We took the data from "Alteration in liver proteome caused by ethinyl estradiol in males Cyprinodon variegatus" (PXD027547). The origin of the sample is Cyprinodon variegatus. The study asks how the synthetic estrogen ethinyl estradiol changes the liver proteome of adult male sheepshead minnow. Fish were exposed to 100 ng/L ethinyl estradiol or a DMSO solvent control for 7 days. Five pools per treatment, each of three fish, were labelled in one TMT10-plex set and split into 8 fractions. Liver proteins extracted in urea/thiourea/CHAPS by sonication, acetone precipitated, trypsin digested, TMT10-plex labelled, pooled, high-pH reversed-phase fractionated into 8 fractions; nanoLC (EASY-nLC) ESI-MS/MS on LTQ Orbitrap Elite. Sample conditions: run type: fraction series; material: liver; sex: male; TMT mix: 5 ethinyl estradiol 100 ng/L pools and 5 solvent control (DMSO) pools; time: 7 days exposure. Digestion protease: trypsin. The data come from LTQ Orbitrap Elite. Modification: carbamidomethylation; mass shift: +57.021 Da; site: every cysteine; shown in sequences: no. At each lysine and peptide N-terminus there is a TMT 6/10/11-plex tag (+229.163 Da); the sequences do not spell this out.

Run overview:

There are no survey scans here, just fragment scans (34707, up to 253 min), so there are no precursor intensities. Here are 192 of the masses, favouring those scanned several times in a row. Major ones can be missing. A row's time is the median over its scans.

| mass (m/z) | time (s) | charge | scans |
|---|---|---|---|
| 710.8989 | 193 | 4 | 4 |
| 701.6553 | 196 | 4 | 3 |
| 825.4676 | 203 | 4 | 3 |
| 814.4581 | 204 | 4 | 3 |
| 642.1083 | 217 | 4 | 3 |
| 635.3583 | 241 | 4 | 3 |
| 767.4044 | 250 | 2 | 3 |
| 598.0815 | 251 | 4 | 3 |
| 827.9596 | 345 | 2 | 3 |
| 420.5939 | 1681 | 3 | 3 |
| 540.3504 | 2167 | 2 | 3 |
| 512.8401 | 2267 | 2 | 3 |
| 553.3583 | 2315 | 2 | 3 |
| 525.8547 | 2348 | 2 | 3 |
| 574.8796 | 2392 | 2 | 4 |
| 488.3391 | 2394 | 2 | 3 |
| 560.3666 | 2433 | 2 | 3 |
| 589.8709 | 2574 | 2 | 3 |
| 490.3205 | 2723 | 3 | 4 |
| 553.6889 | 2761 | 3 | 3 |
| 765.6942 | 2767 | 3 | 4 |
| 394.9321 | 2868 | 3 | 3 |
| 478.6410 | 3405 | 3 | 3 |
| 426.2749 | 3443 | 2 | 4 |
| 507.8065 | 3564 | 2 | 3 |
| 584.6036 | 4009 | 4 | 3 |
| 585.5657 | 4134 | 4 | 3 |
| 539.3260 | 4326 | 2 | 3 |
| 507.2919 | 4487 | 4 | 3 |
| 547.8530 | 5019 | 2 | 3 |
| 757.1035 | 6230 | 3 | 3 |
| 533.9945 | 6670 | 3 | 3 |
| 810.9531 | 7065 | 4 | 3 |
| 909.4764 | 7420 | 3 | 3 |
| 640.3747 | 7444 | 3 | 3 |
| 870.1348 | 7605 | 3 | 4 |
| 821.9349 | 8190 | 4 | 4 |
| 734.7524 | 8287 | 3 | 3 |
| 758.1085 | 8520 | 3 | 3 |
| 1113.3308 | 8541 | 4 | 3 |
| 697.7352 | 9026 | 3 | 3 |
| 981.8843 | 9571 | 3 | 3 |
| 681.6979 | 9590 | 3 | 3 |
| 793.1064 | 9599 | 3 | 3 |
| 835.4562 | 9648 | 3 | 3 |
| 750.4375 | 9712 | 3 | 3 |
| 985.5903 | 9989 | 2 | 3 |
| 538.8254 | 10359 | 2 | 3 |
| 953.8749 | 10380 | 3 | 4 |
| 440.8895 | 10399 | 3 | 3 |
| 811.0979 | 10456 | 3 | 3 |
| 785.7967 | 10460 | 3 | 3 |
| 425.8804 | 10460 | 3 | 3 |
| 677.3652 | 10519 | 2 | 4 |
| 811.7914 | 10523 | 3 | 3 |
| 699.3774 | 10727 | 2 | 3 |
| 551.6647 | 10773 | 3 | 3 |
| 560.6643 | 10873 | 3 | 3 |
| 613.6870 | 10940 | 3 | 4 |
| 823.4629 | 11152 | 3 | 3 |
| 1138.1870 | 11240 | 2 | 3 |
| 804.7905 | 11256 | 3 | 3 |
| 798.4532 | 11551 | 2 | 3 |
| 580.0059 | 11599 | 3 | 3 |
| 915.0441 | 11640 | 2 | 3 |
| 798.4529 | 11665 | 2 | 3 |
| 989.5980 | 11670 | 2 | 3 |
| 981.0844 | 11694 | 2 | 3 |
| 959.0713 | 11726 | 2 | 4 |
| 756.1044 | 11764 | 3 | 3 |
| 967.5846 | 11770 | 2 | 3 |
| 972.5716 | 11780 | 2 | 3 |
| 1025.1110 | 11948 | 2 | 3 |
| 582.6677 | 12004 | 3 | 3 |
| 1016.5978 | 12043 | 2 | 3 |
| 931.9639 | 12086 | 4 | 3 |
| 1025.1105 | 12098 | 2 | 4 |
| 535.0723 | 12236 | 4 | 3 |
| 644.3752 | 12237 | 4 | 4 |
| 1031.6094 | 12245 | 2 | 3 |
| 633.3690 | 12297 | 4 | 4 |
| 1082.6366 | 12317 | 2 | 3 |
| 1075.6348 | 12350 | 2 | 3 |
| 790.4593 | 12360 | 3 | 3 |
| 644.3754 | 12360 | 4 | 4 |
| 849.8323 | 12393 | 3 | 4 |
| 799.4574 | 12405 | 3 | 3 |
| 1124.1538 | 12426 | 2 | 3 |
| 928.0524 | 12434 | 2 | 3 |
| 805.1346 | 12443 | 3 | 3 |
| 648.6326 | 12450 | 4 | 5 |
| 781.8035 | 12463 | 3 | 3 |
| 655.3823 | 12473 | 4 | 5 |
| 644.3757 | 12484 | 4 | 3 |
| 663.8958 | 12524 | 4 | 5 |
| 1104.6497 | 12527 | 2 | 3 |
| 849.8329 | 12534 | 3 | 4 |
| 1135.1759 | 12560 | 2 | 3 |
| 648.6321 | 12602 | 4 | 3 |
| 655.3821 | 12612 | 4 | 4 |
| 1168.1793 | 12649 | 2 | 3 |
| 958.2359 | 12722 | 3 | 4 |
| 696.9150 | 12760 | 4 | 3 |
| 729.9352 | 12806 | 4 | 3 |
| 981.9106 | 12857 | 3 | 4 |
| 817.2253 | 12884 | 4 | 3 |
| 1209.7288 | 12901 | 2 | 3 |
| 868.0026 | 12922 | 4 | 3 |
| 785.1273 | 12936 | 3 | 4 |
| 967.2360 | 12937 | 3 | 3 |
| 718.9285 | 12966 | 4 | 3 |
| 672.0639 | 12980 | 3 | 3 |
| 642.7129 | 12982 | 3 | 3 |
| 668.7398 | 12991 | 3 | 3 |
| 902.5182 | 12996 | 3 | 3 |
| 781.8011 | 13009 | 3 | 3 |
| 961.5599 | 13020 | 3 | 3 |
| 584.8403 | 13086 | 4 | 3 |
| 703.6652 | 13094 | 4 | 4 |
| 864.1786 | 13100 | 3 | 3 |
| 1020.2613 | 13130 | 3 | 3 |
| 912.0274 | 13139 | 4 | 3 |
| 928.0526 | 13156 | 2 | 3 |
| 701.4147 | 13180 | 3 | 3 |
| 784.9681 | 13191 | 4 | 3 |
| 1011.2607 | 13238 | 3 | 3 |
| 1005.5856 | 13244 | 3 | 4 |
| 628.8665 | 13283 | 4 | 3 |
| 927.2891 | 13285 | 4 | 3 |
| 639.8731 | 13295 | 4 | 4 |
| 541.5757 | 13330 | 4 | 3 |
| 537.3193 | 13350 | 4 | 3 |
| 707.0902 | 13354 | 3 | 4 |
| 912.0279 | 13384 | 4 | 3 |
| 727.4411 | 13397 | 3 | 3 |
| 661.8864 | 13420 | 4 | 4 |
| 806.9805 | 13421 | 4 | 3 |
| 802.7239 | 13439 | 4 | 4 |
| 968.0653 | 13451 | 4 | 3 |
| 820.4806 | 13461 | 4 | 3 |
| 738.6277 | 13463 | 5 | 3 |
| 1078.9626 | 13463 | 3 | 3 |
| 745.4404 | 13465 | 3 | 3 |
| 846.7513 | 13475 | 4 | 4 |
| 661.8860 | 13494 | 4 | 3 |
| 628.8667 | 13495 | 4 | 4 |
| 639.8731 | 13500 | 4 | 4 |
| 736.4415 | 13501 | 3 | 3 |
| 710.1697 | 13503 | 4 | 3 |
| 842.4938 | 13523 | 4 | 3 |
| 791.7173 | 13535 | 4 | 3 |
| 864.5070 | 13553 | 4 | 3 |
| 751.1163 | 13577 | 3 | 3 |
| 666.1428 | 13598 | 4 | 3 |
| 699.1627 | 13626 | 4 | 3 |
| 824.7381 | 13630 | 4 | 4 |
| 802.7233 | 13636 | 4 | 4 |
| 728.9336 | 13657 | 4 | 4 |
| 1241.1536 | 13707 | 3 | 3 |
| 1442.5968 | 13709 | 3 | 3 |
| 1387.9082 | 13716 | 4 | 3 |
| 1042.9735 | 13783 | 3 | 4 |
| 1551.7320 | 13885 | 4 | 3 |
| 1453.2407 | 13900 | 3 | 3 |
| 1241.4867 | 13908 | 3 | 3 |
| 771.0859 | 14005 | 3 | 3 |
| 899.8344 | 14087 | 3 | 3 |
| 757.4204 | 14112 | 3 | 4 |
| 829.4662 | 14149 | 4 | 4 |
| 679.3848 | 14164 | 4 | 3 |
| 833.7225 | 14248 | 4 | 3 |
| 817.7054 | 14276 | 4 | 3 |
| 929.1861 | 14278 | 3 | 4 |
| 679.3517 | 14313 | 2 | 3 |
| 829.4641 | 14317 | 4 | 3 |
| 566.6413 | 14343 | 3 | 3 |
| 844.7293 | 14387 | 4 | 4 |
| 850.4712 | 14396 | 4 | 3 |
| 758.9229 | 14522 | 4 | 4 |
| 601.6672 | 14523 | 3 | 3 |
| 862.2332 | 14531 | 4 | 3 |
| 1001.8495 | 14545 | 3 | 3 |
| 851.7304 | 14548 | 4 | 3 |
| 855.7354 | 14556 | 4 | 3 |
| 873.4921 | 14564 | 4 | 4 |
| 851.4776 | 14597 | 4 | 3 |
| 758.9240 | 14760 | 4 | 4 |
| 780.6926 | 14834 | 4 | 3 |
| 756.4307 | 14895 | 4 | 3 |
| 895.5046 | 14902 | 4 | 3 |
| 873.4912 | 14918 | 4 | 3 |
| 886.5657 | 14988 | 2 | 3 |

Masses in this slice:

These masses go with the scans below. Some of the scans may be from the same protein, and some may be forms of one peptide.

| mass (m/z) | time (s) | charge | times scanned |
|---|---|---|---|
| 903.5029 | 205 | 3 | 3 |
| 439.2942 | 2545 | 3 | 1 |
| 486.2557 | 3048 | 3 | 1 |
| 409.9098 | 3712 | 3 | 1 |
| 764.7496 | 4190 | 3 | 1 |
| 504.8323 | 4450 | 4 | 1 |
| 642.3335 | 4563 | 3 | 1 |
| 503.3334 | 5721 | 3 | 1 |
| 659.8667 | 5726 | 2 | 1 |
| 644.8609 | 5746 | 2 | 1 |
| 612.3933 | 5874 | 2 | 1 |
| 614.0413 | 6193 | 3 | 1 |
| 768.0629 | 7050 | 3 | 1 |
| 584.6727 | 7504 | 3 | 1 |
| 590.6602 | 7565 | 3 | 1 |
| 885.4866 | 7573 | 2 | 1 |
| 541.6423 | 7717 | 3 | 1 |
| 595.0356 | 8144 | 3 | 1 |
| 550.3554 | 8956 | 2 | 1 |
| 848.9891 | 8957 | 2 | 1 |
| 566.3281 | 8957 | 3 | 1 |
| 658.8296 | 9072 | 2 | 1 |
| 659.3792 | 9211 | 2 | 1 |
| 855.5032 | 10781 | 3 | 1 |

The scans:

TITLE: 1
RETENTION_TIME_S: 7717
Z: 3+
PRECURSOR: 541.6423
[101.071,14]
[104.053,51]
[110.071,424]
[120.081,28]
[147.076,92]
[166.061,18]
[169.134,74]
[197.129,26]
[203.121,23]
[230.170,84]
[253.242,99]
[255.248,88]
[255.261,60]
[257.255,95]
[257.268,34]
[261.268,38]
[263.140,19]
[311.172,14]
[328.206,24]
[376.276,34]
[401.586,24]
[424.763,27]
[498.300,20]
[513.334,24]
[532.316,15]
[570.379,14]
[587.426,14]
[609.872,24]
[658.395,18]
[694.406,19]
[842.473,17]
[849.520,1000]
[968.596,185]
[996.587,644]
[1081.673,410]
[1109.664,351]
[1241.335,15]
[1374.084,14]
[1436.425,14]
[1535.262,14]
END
Likeliest peptide: KFDFIHMVQ
Confidence: 0.80
Source protein: Histamine N-methyltransferase (A0A3Q2DCM0), if the peptide is right
Peak assignments: imm. Q (101.071); imm. M (104.053); imm. H (110.071); imm. F (120.081); y1 (147.076); tag ion (230.170); b1 (587.426); b3 (849.520); a4 (968.596); b4 (996.587); a5 (1081.673); b5 (1109.664)

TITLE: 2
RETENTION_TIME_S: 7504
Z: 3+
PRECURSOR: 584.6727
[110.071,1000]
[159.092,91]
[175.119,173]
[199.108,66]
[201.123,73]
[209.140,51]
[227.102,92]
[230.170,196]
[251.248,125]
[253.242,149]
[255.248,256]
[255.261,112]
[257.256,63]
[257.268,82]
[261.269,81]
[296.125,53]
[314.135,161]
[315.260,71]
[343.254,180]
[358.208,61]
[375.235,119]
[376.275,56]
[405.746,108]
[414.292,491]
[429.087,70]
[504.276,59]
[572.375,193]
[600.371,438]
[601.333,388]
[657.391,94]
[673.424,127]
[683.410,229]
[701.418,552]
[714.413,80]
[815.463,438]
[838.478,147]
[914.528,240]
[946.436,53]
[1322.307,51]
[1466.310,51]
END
Likeliest peptide: IAWTHVTIPESLR
Confidence: 0.99
Source protein: Toll interacting protein (A0A3Q2G211)
Peak assignments: imm. H (110.071); imm. W (159.092); y1 (175.119); int PE-CO (199.108); int VT (201.123); int PE (227.102); tag ion (230.170); int PES-H2O (296.125); int PES (314.135); a1 (315.260); b1 (343.254); y3-NH3 (358.208); y3 (375.235); b2 (414.292); y4 (504.276); a3 (572.375); b3 (600.371); y5 (601.333); a4 (673.424); b4-H2O (683.410); b4 (701.418); y6 (714.413); y7 (815.463); b5 (838.478); y8 (914.528)

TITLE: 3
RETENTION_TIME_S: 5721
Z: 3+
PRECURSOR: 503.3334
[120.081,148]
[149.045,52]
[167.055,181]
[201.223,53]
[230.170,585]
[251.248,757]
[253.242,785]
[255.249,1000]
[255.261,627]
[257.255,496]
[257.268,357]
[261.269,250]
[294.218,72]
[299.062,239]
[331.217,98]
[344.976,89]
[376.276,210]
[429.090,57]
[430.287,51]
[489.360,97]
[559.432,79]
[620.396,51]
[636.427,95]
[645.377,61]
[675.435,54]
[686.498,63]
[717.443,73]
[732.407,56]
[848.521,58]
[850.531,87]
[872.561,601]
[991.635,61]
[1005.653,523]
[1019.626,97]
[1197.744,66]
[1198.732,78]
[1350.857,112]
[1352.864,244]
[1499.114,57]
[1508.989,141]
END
Likeliest peptide: KVADFIK
Confidence: 0.98
Source protein: Dehydrogenase/reductase (SDR family) member 9 (A0A3Q2DN16)
Peak assignments: imm. F (120.081); tag ion (230.170); b1 2+ (294.218); y1 (376.276); y2 (489.360); a1 (559.432); y3 (636.427); b2 (686.498); b4 (872.561); a5 (991.635); b5 (1019.626)

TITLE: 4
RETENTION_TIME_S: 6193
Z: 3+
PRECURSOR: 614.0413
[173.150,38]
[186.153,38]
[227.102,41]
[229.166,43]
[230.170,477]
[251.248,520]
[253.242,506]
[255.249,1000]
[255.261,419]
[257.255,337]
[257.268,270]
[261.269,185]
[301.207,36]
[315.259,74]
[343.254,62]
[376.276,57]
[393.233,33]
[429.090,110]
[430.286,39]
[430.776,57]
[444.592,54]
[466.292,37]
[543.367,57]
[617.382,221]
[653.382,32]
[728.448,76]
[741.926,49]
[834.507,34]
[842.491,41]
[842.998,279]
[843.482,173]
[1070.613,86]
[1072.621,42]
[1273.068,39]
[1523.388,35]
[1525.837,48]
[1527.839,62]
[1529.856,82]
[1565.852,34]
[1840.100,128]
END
Likeliest peptide: ISLANLRPEPGSK
Confidence: 0.90
Source protein: Large ribosomal subunit protein uL15m (A0A3Q2CQH4)
Peak assignments: tag ion (230.170); a1 (315.259); b1 (343.254); y1 (376.276); b2 (430.286); b3 (543.367); y4 (617.382); b5 (728.448); y6 (843.482); precursor (1840.100)

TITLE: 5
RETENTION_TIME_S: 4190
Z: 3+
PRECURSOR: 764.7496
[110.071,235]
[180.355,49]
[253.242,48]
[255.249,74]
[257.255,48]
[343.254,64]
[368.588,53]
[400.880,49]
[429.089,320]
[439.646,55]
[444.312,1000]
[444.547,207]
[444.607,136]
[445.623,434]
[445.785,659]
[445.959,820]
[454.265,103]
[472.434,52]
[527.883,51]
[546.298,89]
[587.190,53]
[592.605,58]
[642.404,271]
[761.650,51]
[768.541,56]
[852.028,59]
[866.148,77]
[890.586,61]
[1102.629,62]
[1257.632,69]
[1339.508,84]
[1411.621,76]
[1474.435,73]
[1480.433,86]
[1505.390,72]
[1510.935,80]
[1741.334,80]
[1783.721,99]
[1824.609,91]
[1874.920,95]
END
Likeliest peptide: ITPTHQQQQVQLDAQTAR
Confidence: 0.90
Source protein: Toll interacting protein (A0A3Q2G211)
Peak assignments: imm. H (110.071); b1 (343.254); b6 2+ (454.265); y5 (546.298); b4 (642.404); y11 (1257.632)

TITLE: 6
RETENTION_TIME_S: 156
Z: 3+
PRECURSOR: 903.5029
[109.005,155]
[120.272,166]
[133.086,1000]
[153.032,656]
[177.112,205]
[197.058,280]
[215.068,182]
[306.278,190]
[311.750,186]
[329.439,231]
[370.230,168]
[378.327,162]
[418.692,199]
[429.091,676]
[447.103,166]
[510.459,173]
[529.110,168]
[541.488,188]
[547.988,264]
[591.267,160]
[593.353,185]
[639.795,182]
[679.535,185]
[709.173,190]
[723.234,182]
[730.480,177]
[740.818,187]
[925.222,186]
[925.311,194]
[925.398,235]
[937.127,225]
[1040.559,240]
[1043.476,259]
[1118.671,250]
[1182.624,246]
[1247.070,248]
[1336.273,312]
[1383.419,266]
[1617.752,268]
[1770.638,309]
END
Likeliest peptide: DEMVKKVIEPM[+15.9949]ACEGLR
Confidence: 0.30
Alternative assignments: VAQAPPTSAETTVHQSEGRKR, probability 0.20; DEM[+15.9949]VKKVIEPMACEGLR, probability 0.10
Source protein: Calcium-transporting ATPase (A0A3Q2EI67), if the peptide is right
Peak assignments under the best match: b14 2+ (1182.624)

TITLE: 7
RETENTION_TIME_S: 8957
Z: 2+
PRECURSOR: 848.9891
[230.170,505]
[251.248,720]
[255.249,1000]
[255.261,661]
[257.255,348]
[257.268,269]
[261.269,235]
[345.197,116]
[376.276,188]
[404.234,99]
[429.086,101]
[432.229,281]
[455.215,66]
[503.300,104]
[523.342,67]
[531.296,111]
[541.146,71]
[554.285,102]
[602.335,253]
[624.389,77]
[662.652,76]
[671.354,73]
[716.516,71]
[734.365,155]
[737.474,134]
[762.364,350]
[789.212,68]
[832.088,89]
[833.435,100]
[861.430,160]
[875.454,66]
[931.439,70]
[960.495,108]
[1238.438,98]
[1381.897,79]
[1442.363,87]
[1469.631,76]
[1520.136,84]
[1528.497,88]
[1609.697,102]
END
Likeliest peptide: DSVACVVLTFK
Confidence: 0.99
Source protein: Glucose-6-phosphate 1-dehydrogenase (A0A3Q2D628)
Peak assignments: tag ion (230.170); b1 (345.197); y1 (376.276); a2 (404.234); b2 (432.229); a3 (503.300); y2 (523.342); b3 (531.296); b4 (602.335); y3 (624.389); a5 (734.365); y4 (737.474); b5 (762.364); a6 (833.435); b6 (861.430); b7 (960.495)

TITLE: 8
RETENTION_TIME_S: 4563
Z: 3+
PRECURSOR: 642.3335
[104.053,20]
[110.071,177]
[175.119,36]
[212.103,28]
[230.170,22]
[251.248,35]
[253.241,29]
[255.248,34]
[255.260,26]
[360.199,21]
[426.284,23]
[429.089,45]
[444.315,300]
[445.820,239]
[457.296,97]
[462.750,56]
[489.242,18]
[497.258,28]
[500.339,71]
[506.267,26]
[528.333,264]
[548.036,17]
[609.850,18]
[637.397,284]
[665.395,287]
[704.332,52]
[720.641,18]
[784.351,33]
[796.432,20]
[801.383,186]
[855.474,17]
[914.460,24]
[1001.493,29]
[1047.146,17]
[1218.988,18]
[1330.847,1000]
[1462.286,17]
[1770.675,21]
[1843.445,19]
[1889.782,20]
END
Likeliest peptide: LNAHMQSLPGGTEANR
Confidence: 0.99
Source protein: Glucose-6-phosphate 1-dehydrogenase (A0A3Q2D628)
Peak assignments: imm. M (104.053); imm. H (110.071); y1 (175.119); int PGG (212.103); tag ion (230.170); y3 (360.199); b2 (457.296); b6 2+ (462.750); y4 (489.242); b7-H2O 2+ (497.258); a3 (500.339); b7 2+ (506.267); b3 (528.333); a4 (637.397); b4 (665.395); y7 (704.332); y8-NH3 (784.351); b5 (796.432); y8 (801.383); y9 (914.460); y10 (1001.493)

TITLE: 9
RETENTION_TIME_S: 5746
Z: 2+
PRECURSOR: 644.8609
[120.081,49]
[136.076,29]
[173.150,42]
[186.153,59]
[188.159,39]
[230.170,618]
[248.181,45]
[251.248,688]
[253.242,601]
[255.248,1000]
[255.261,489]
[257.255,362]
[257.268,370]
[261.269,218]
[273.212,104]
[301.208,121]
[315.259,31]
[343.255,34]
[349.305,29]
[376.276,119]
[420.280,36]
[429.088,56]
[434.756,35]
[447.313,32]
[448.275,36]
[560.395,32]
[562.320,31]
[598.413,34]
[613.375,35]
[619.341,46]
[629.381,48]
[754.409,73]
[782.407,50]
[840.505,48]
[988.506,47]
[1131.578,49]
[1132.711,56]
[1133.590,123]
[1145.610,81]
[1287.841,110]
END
Likeliest peptide: AFGGGYMK
Confidence: 0.90
Source protein: a variant or close relative of Solute carrier organic anion transporter family member (A0A3Q2DKZ7)
Peak assignments: imm. F (120.081); imm. Y (136.076); tag ion (230.170); a1 (273.212); b1 (301.208); y1 (376.276); a2 (420.280); b2 (448.275); b4 (562.320); b5 (619.341); a6 (754.409); b6 (782.407); y7 (988.506)

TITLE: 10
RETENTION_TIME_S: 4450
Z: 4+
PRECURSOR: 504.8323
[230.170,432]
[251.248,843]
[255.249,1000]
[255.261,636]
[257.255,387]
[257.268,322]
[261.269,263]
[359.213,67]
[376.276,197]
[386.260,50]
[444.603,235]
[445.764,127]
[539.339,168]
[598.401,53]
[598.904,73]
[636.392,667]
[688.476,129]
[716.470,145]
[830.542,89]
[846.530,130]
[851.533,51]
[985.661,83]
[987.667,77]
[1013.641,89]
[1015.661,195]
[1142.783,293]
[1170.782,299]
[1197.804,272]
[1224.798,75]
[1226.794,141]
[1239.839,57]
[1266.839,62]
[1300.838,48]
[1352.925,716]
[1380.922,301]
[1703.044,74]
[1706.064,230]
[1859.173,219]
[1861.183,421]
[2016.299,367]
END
Likeliest peptide: EKPKPIPYK
Confidence: 0.99
Source protein: Glucose-6-phosphate 1-dehydrogenase (A0A3Q2D628)
Peak assignments: tag ion (230.170); b1 (359.213); y1 (376.276); y2 (539.339); y3 (636.392); a2 (688.476); b2 (716.470); y5 (846.530); a4 (1142.783); b4 (1170.782); y7 (1300.838); a6 (1352.925); b6 (1380.922); precursor (2016.299)

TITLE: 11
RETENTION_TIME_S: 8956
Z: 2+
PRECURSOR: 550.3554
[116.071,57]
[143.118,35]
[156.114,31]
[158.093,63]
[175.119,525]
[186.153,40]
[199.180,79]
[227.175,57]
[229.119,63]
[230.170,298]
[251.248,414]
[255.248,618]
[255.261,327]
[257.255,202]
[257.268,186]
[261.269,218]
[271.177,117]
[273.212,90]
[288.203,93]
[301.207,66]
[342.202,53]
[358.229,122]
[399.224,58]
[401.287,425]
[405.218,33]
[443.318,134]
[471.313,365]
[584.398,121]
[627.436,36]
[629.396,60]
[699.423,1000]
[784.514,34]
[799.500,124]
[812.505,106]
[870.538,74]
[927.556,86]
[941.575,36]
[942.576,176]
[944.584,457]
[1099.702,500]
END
Likeliest peptide: AGILDLLR
Confidence: 0.99
Source protein: Histamine N-methyltransferase (A0A3Q2DCM0)
Peak assignments: y1-NH3 (158.093); y1 (175.119); int IL-CO (199.180); int IL (227.175); int LD (229.119); tag ion (230.170); y2-NH3 (271.177); a1 (273.212); y2 (288.203); b1 (301.207); int ILD (342.202); b2 (358.229); int GILD (399.224); y3 (401.287); a3 (443.318); b3 (471.313); b4 (584.398); y5 (629.396); b5 (699.423); a6 (784.514); y7 (799.500); b6 (812.505); precursor (1099.702)

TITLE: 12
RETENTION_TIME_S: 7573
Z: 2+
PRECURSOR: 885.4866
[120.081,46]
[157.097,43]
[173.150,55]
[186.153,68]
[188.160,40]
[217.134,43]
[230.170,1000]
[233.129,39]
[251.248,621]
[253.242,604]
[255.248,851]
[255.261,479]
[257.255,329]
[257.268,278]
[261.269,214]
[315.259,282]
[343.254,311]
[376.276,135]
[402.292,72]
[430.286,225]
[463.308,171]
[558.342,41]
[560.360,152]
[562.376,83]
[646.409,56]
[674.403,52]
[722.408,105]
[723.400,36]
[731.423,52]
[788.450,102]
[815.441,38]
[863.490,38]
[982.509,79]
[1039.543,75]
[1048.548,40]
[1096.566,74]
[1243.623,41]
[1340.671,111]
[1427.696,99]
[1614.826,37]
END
Likeliest peptide: ISPFGGPYCVSK
Confidence: 0.99
Source protein: Dehydrogenase/reductase (SDR family) member 9 (A0A3Q2DN16)
Peak assignments: imm. F (120.081); tag ion (230.170); a1 (315.259); b1 (343.254); y1 (376.276); a2 (402.292); b2 (430.286); y2 (463.308); y3 (562.376); a4 (646.409); b4 (674.403); y4 (722.408); b5 (731.423); b6 (788.450); y7 (1039.543); y8 (1096.566); y9 (1243.623)

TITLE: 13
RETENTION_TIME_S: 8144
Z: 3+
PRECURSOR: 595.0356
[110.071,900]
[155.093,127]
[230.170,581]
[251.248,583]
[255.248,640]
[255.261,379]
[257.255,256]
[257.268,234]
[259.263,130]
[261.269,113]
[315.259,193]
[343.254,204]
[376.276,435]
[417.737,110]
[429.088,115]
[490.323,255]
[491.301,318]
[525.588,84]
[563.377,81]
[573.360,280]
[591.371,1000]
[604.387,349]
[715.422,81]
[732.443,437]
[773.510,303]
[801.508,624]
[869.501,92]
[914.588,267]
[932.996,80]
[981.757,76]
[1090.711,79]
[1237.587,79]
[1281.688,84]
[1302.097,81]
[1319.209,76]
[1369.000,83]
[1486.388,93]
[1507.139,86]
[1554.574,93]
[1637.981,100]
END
Likeliest peptide: IFTPLLHQIDK
Confidence: 0.99
Source protein: Glucose-6-phosphate 1-dehydrogenase (A0A3Q2D628)
Peak assignments: imm. H (110.071); tag ion (230.170); a1 (315.259); b1 (343.254); y1 (376.276); b2 (490.323); y2 (491.301); a3 (563.377); b3-H2O (573.360); b3 (591.371); y3 (604.387); y4-NH3 (715.422); y4 (732.443); a5 (773.510); b5 (801.508); y5 (869.501); b6 (914.588)

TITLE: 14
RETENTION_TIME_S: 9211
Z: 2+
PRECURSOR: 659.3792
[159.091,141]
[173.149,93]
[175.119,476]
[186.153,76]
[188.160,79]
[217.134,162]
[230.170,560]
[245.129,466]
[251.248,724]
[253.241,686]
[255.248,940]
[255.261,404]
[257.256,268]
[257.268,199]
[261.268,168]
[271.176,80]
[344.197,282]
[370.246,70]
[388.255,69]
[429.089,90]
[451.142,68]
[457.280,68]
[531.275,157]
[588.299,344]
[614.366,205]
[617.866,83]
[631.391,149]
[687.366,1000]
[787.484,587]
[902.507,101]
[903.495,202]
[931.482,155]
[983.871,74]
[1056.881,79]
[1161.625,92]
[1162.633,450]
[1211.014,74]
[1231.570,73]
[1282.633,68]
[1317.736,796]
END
Likeliest peptide: WDGVPFVLR
Confidence: 0.99
Source protein: Glucose-6-phosphate 1-dehydrogenase (A0A3Q2D628)
Peak assignments: imm. W (159.091); y1 (175.119); tag ion (230.170); y2-NH3 (271.176); int VPF (344.197); y3-NH3 (370.246); a1 (388.255); int PFVL (457.280); b2 (531.275); b3 (588.299); y5-NH3 (614.366); y5 (631.391); b4 (687.366); y7 (787.484); y8 (902.507); a6 (903.495); b6 (931.482)

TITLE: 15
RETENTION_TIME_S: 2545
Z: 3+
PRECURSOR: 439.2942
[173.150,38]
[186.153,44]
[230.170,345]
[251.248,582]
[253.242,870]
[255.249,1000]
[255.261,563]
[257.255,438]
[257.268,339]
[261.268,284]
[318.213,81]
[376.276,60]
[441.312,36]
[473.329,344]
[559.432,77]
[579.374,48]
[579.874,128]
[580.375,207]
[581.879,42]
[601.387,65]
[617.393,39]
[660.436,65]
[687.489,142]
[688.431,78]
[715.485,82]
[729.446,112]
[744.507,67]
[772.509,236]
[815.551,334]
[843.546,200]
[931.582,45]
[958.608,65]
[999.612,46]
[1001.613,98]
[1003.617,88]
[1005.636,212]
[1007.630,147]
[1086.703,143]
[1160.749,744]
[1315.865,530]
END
Likeliest peptide: KGAGAPK
Confidence: 0.90
Source protein: Dihydrolipoyllysine-residue succinyltransferase component of 2-oxoglutarate dehydrogenase complex, mitochondrial (A0A3Q2DIG8)
Peak assignments: tag ion (230.170); y1 (376.276); y2 (473.329); a1 (559.432); y4 (601.387); a3 (687.489); b3 (715.485); y6 (729.446); b4 (772.509); a5 (815.551); b5 (843.546); precursor (1315.865)

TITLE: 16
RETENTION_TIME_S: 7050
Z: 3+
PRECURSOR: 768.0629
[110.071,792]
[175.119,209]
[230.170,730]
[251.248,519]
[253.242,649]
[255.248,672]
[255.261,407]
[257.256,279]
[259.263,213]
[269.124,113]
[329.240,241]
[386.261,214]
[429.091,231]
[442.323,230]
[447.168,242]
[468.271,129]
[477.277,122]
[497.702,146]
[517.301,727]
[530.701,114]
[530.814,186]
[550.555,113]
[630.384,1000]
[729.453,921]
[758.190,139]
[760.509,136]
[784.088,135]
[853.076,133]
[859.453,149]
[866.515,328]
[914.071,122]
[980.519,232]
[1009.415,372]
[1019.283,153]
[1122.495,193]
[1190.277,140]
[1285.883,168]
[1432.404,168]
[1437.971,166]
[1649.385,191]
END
Likeliest peptide: GVMIVHSNLIAGMTGQCER
Confidence: 0.98
Source protein: long-chain-fatty-acid--CoA ligase (A0A3Q2DG37)
Peak assignments: imm. H (110.071); y1 (175.119); tag ion (230.170); b2 (386.261); y3-NH3 (447.168); b7-H2O 2+ (468.271); b7 2+ (477.277); b3 (517.301); b4 (630.384); b5 (729.453); b6 (866.515); y9 (1009.415); y10 (1122.495)

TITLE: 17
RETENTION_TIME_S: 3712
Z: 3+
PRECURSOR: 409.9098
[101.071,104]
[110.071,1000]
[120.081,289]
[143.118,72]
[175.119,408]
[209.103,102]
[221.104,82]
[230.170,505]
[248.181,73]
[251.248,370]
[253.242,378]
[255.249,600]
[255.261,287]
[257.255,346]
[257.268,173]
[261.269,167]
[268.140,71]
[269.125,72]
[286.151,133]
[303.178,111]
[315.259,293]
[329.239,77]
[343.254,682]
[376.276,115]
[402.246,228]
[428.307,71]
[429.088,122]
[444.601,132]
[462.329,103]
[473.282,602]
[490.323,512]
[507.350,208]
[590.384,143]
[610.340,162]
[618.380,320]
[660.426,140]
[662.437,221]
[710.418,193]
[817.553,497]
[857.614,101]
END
Likeliest peptide: LFQHAVQR
Confidence: 0.99
Source protein: long-chain-fatty-acid--CoA ligase (A0A3Q2DG37)
Peak assignments: imm. Q (101.071); imm. H (110.071); imm. F (120.081); y1 (175.119); int HA (209.103); tag ion (230.170); y2-NH3 (286.151); y2 (303.178); a1 (315.259); b1 (343.254); y3 (402.246); a2 (462.329); y4 (473.282); b2 (490.323); a3 (590.384); y5 (610.340); b3 (618.380)

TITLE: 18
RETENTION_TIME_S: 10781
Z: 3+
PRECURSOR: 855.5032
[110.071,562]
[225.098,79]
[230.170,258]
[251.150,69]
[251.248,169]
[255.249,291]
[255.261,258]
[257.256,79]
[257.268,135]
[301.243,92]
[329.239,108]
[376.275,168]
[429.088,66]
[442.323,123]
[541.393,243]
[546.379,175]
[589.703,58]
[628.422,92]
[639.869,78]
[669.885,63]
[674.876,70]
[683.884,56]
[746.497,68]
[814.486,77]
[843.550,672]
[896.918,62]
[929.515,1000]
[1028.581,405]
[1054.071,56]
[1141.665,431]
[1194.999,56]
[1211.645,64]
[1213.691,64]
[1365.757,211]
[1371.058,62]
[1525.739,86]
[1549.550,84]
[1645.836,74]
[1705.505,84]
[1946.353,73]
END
Likeliest peptide: VLVSADDVLHSWAVPSLGIK
Confidence: 0.99
Source protein: Cytochrome c oxidase subunit 2 (COX2, A0A0N9LUI6)
Peak assignments: imm. H (110.071); int HS (225.098); tag ion (230.170); int LH (251.150); a1 (301.243); b1 (329.239); y1 (376.275); b2 (442.323); b3 (541.393); y3 (546.379); b4 (628.422); b10 2+ (639.869); y5 (746.497); b6 (814.486); y6 (843.550); b7 (929.515); b8 (1028.581); b9 (1141.665); b11 (1365.757)

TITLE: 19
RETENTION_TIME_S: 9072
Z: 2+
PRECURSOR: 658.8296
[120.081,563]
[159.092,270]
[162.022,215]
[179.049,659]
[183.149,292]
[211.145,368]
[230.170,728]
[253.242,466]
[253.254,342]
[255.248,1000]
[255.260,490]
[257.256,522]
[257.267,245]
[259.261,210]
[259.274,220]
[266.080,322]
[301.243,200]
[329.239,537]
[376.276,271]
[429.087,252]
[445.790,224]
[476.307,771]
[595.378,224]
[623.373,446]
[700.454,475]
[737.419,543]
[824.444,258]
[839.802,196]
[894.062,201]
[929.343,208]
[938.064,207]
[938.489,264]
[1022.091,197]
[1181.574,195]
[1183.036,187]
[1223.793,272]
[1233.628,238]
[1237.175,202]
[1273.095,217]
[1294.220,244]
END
Likeliest peptide: VFFNSNLSC
Confidence: 0.99
Source protein: Histamine N-methyltransferase (A0A3Q2DCM0)
Peak assignments: imm. F (120.081); y1 (179.049); tag ion (230.170); y2 (266.080); a1 (301.243); b1 (329.239); b2 (476.307); a3 (595.378); b3 (623.373); b4 (737.419); b5 (824.444); b6 (938.489)

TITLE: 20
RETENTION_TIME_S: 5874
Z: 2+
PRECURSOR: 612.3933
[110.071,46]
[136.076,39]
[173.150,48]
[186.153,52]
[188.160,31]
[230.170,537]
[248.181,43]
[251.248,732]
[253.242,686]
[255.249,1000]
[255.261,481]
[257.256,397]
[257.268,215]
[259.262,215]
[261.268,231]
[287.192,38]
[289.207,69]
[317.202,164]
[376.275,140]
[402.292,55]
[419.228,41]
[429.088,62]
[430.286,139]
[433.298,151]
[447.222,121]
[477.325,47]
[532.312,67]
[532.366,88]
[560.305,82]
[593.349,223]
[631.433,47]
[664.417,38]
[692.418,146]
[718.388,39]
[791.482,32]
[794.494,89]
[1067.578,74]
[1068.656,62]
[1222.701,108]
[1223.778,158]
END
Likeliest peptide: SIYVVGK
Confidence: 0.99
Source protein: Uroporphyrinogen-III synthase (A0A3Q2DUU0)
Peak assignments: imm. Y (136.076); tag ion (230.170); a1 (289.207); b1 (317.202); y1 (376.275); a2 (402.292); b2 (430.286); y2 (433.298); y3 (532.366); b3 (593.349); y4 (631.433); b4 (692.418); b5 (791.482); y5 (794.494); precursor (1223.778)

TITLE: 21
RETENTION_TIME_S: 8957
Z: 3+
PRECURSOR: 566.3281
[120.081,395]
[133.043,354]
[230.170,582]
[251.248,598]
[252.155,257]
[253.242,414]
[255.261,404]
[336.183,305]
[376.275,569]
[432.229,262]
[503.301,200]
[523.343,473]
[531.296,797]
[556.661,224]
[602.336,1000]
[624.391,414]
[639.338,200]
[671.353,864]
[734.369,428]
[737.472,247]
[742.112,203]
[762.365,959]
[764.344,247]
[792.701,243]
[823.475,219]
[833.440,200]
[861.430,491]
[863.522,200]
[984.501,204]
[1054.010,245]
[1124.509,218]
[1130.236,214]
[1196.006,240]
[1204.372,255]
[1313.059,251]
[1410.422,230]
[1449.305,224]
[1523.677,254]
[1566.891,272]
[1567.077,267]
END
The same neutral mass as scan 7, in a different charge state and at about the same time. Shared peaks include scan 7's b3, b4, b5, b6, y1, y2, y3 and y4.
Likeliest peptide: DSVACVVLTFK
Confidence: 0.99
Source protein: Glucose-6-phosphate 1-dehydrogenase (A0A3Q2D628)
Peak assignments: imm. F (120.081); imm. C(cam) (133.043); tag ion (230.170); y1 (376.275); b2 (432.229); a3 (503.301); y2 (523.343); b3 (531.296); b4 (602.336); y3 (624.391); a5 (734.369); y4 (737.472); b5 (762.365); a6 (833.440); b6 (861.430)

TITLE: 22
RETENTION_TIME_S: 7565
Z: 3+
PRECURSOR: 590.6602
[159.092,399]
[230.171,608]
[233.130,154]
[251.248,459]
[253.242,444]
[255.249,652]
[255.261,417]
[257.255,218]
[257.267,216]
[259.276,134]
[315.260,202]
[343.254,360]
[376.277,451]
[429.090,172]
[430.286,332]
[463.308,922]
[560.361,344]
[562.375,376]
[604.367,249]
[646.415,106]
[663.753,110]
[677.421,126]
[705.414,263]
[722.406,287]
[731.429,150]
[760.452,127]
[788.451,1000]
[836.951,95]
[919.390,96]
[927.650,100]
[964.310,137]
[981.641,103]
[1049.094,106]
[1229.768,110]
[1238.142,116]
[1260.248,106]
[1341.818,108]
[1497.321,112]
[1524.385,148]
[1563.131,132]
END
Same neutral mass as scan 12, in a different charge state and at about the same time. The peaks in common include that scan's b1, b2, b5, b6, y1, y2, y3 and y4.
Likeliest peptide: ISPFGGPYCVSK
Confidence: 0.99
Source protein: Dehydrogenase/reductase (SDR family) member 9 (A0A3Q2DN16)
Peak assignments: tag ion (230.171); a1 (315.260); b1 (343.254); y1 (376.277); b2 (430.286); y2 (463.308); y3 (562.375); y4 (722.406); b5 (731.429); a6 (760.452); b6 (788.451)

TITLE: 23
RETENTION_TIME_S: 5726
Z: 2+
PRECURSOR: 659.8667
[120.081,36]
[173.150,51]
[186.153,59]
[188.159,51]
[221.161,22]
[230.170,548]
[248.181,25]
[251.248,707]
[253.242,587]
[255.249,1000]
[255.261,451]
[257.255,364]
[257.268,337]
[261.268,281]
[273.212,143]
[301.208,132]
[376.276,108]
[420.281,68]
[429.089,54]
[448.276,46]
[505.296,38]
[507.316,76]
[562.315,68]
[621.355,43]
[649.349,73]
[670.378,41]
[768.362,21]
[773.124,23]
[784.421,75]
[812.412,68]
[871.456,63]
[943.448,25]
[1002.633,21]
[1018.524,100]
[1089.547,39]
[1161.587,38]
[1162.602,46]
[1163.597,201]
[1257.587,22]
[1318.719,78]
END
Likeliest peptide: AFGGSYMK
Confidence: 0.99
Source protein: Solute carrier organic anion transporter family member (A0A3Q2DKZ7)
Peak assignments: imm. F (120.081); tag ion (230.170); a1 (273.212); b1 (301.208); y1 (376.276); a2 (420.281); b2 (448.276); b3 (505.296); y2 (507.316); b4 (562.315); a5 (621.355); b5 (649.349); y3 (670.378); a6 (784.421); b6 (812.412); y6 (871.456); b7 (943.448); y7 (1018.524); precursor (1318.719)

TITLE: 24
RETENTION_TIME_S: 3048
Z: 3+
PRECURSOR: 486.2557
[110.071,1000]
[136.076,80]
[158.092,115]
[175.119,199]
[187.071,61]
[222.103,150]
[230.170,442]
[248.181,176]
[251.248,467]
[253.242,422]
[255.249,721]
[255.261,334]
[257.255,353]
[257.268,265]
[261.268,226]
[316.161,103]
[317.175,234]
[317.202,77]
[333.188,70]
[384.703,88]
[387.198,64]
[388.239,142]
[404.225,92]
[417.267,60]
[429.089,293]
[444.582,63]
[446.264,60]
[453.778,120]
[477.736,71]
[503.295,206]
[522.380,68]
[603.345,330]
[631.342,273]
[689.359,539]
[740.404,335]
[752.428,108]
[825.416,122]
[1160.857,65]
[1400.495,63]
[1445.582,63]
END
Likeliest peptide: SAGWHGEVAGTR
Confidence: 0.99
Source protein: Nicotinate-nucleotide pyrophosphorylase [carboxylating] (A0A3Q2CLD9)
Peak assignments: imm. H (110.071); y1-NH3 (158.092); y1 (175.119); tag ion (230.170); y3-NH3 (316.161); b1 (317.202); y3 (333.188); b5 2+ (384.703); y4-NH3 (387.198); b2 (388.239); y4 (404.225); a3 (417.267); b7 2+ (477.736); y5 (503.295); a4 (603.345); b4 (631.342); y7 (689.359); b6 (825.416)

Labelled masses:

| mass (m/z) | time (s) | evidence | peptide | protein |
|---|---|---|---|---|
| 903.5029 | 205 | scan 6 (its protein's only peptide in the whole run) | DEMVKKVIEPM[+15.9949]ACEGLR (only a guess) | Calcium-transporting ATPase (A0A3Q2EI67), if the peptide is right (rests on one peptide) |
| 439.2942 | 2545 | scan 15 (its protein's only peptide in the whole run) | KGAGAPK | Dihydrolipoyllysine-residue succinyltransferase component of 2-oxoglutarate dehydrogenase complex, mitochondrial (A0A3Q2DIG8) (rests on one peptide) |
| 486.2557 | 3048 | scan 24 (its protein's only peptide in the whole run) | SAGWHGEVAGTR | Nicotinate-nucleotide pyrophosphorylase [carboxylating] (A0A3Q2CLD9) (rests on one peptide) |
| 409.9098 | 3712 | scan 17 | LFQHAVQR | long-chain-fatty-acid--CoA ligase (A0A3Q2DG37) |
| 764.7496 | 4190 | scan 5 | ITPTHQQQQVQLDAQTAR | Toll interacting protein (A0A3Q2G211) |
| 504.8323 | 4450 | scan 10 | EKPKPIPYK | Glucose-6-phosphate 1-dehydrogenase (A0A3Q2D628) |
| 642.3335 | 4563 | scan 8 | LNAHMQSLPGGTEANR | Glucose-6-phosphate 1-dehydrogenase (A0A3Q2D628) |
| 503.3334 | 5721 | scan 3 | KVADFIK | Dehydrogenase/reductase (SDR family) member 9 (A0A3Q2DN16) |
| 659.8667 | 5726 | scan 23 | AFGGSYMK | Solute carrier organic anion transporter family member (A0A3Q2DKZ7) |
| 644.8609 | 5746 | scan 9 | AFGGGYMK | a variant or close relative of Solute carrier organic anion transporter family member (A0A3Q2DKZ7) |
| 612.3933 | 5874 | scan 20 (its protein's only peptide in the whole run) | SIYVVGK | Uroporphyrinogen-III synthase (A0A3Q2DUU0) (rests on one peptide) |
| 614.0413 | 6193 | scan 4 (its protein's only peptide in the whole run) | ISLANLRPEPGSK | Large ribosomal subunit protein uL15m (A0A3Q2CQH4) (rests on one peptide) |
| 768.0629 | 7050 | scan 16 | GVMIVHSNLIAGMTGQCER | long-chain-fatty-acid--CoA ligase (A0A3Q2DG37) |
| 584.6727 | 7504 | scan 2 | IAWTHVTIPESLR | Toll interacting protein (A0A3Q2G211) |
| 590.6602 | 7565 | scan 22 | ISPFGGPYCVSK | Dehydrogenase/reductase (SDR family) member 9 (A0A3Q2DN16) |
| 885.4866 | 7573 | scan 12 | ISPFGGPYCVSK | Dehydrogenase/reductase (SDR family) member 9 (A0A3Q2DN16) |
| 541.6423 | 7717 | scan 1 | KFDFIHMVQ (uncertain) | Histamine N-methyltransferase (A0A3Q2DCM0), if the peptide is right |
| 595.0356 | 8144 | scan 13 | IFTPLLHQIDK | Glucose-6-phosphate 1-dehydrogenase (A0A3Q2D628) |
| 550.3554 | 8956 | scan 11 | AGILDLLR | Histamine N-methyltransferase (A0A3Q2DCM0) |
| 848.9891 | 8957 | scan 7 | DSVACVVLTFK | Glucose-6-phosphate 1-dehydrogenase (A0A3Q2D628) |
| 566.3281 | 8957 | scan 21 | DSVACVVLTFK | Glucose-6-phosphate 1-dehydrogenase (A0A3Q2D628) |
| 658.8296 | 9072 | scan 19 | VFFNSNLSC | Histamine N-methyltransferase (A0A3Q2DCM0) |
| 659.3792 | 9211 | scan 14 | WDGVPFVLR | Glucose-6-phosphate 1-dehydrogenase (A0A3Q2D628) |
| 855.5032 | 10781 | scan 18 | VLVSADDVLHSWAVPSLGIK | COX2 |

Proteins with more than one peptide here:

- Scans 2 and 5: 2 peptides of Toll interacting protein (A0A3Q2G211). These scans cover residues 24-41 and 131-143 of its 275 residues.
- Scans 3, 12 and 22: 2 peptides of Dehydrogenase/reductase (SDR family) member 9 (A0A3Q2DN16). These scans cover residues 93-99 and 170-181 of its 320 residues.
- Scans 7, 8, 10, 13, 14 and 21: 5 peptides of Glucose-6-phosphate 1-dehydrogenase (A0A3Q2D628). These scans cover residues 119-134, 226-236, 347-355 and 462-481 of its 513 residues.
- Scans 9 and 23: 2 peptides of Solute carrier organic anion transporter family member (A0A3Q2DKZ7) or of its close relatives.
- Scans 11 and 19: 2 peptides of Histamine N-methyltransferase (A0A3Q2DCM0). These scans cover residues 260-267 and 278-286 of its 291 residues. Scan 1 may belong here too.
- Scans 16 and 17: 2 peptides of long-chain-fatty-acid--CoA ligase (A0A3Q2DG37). These scans cover residues 84-91 and 288-306 of its 585 residues.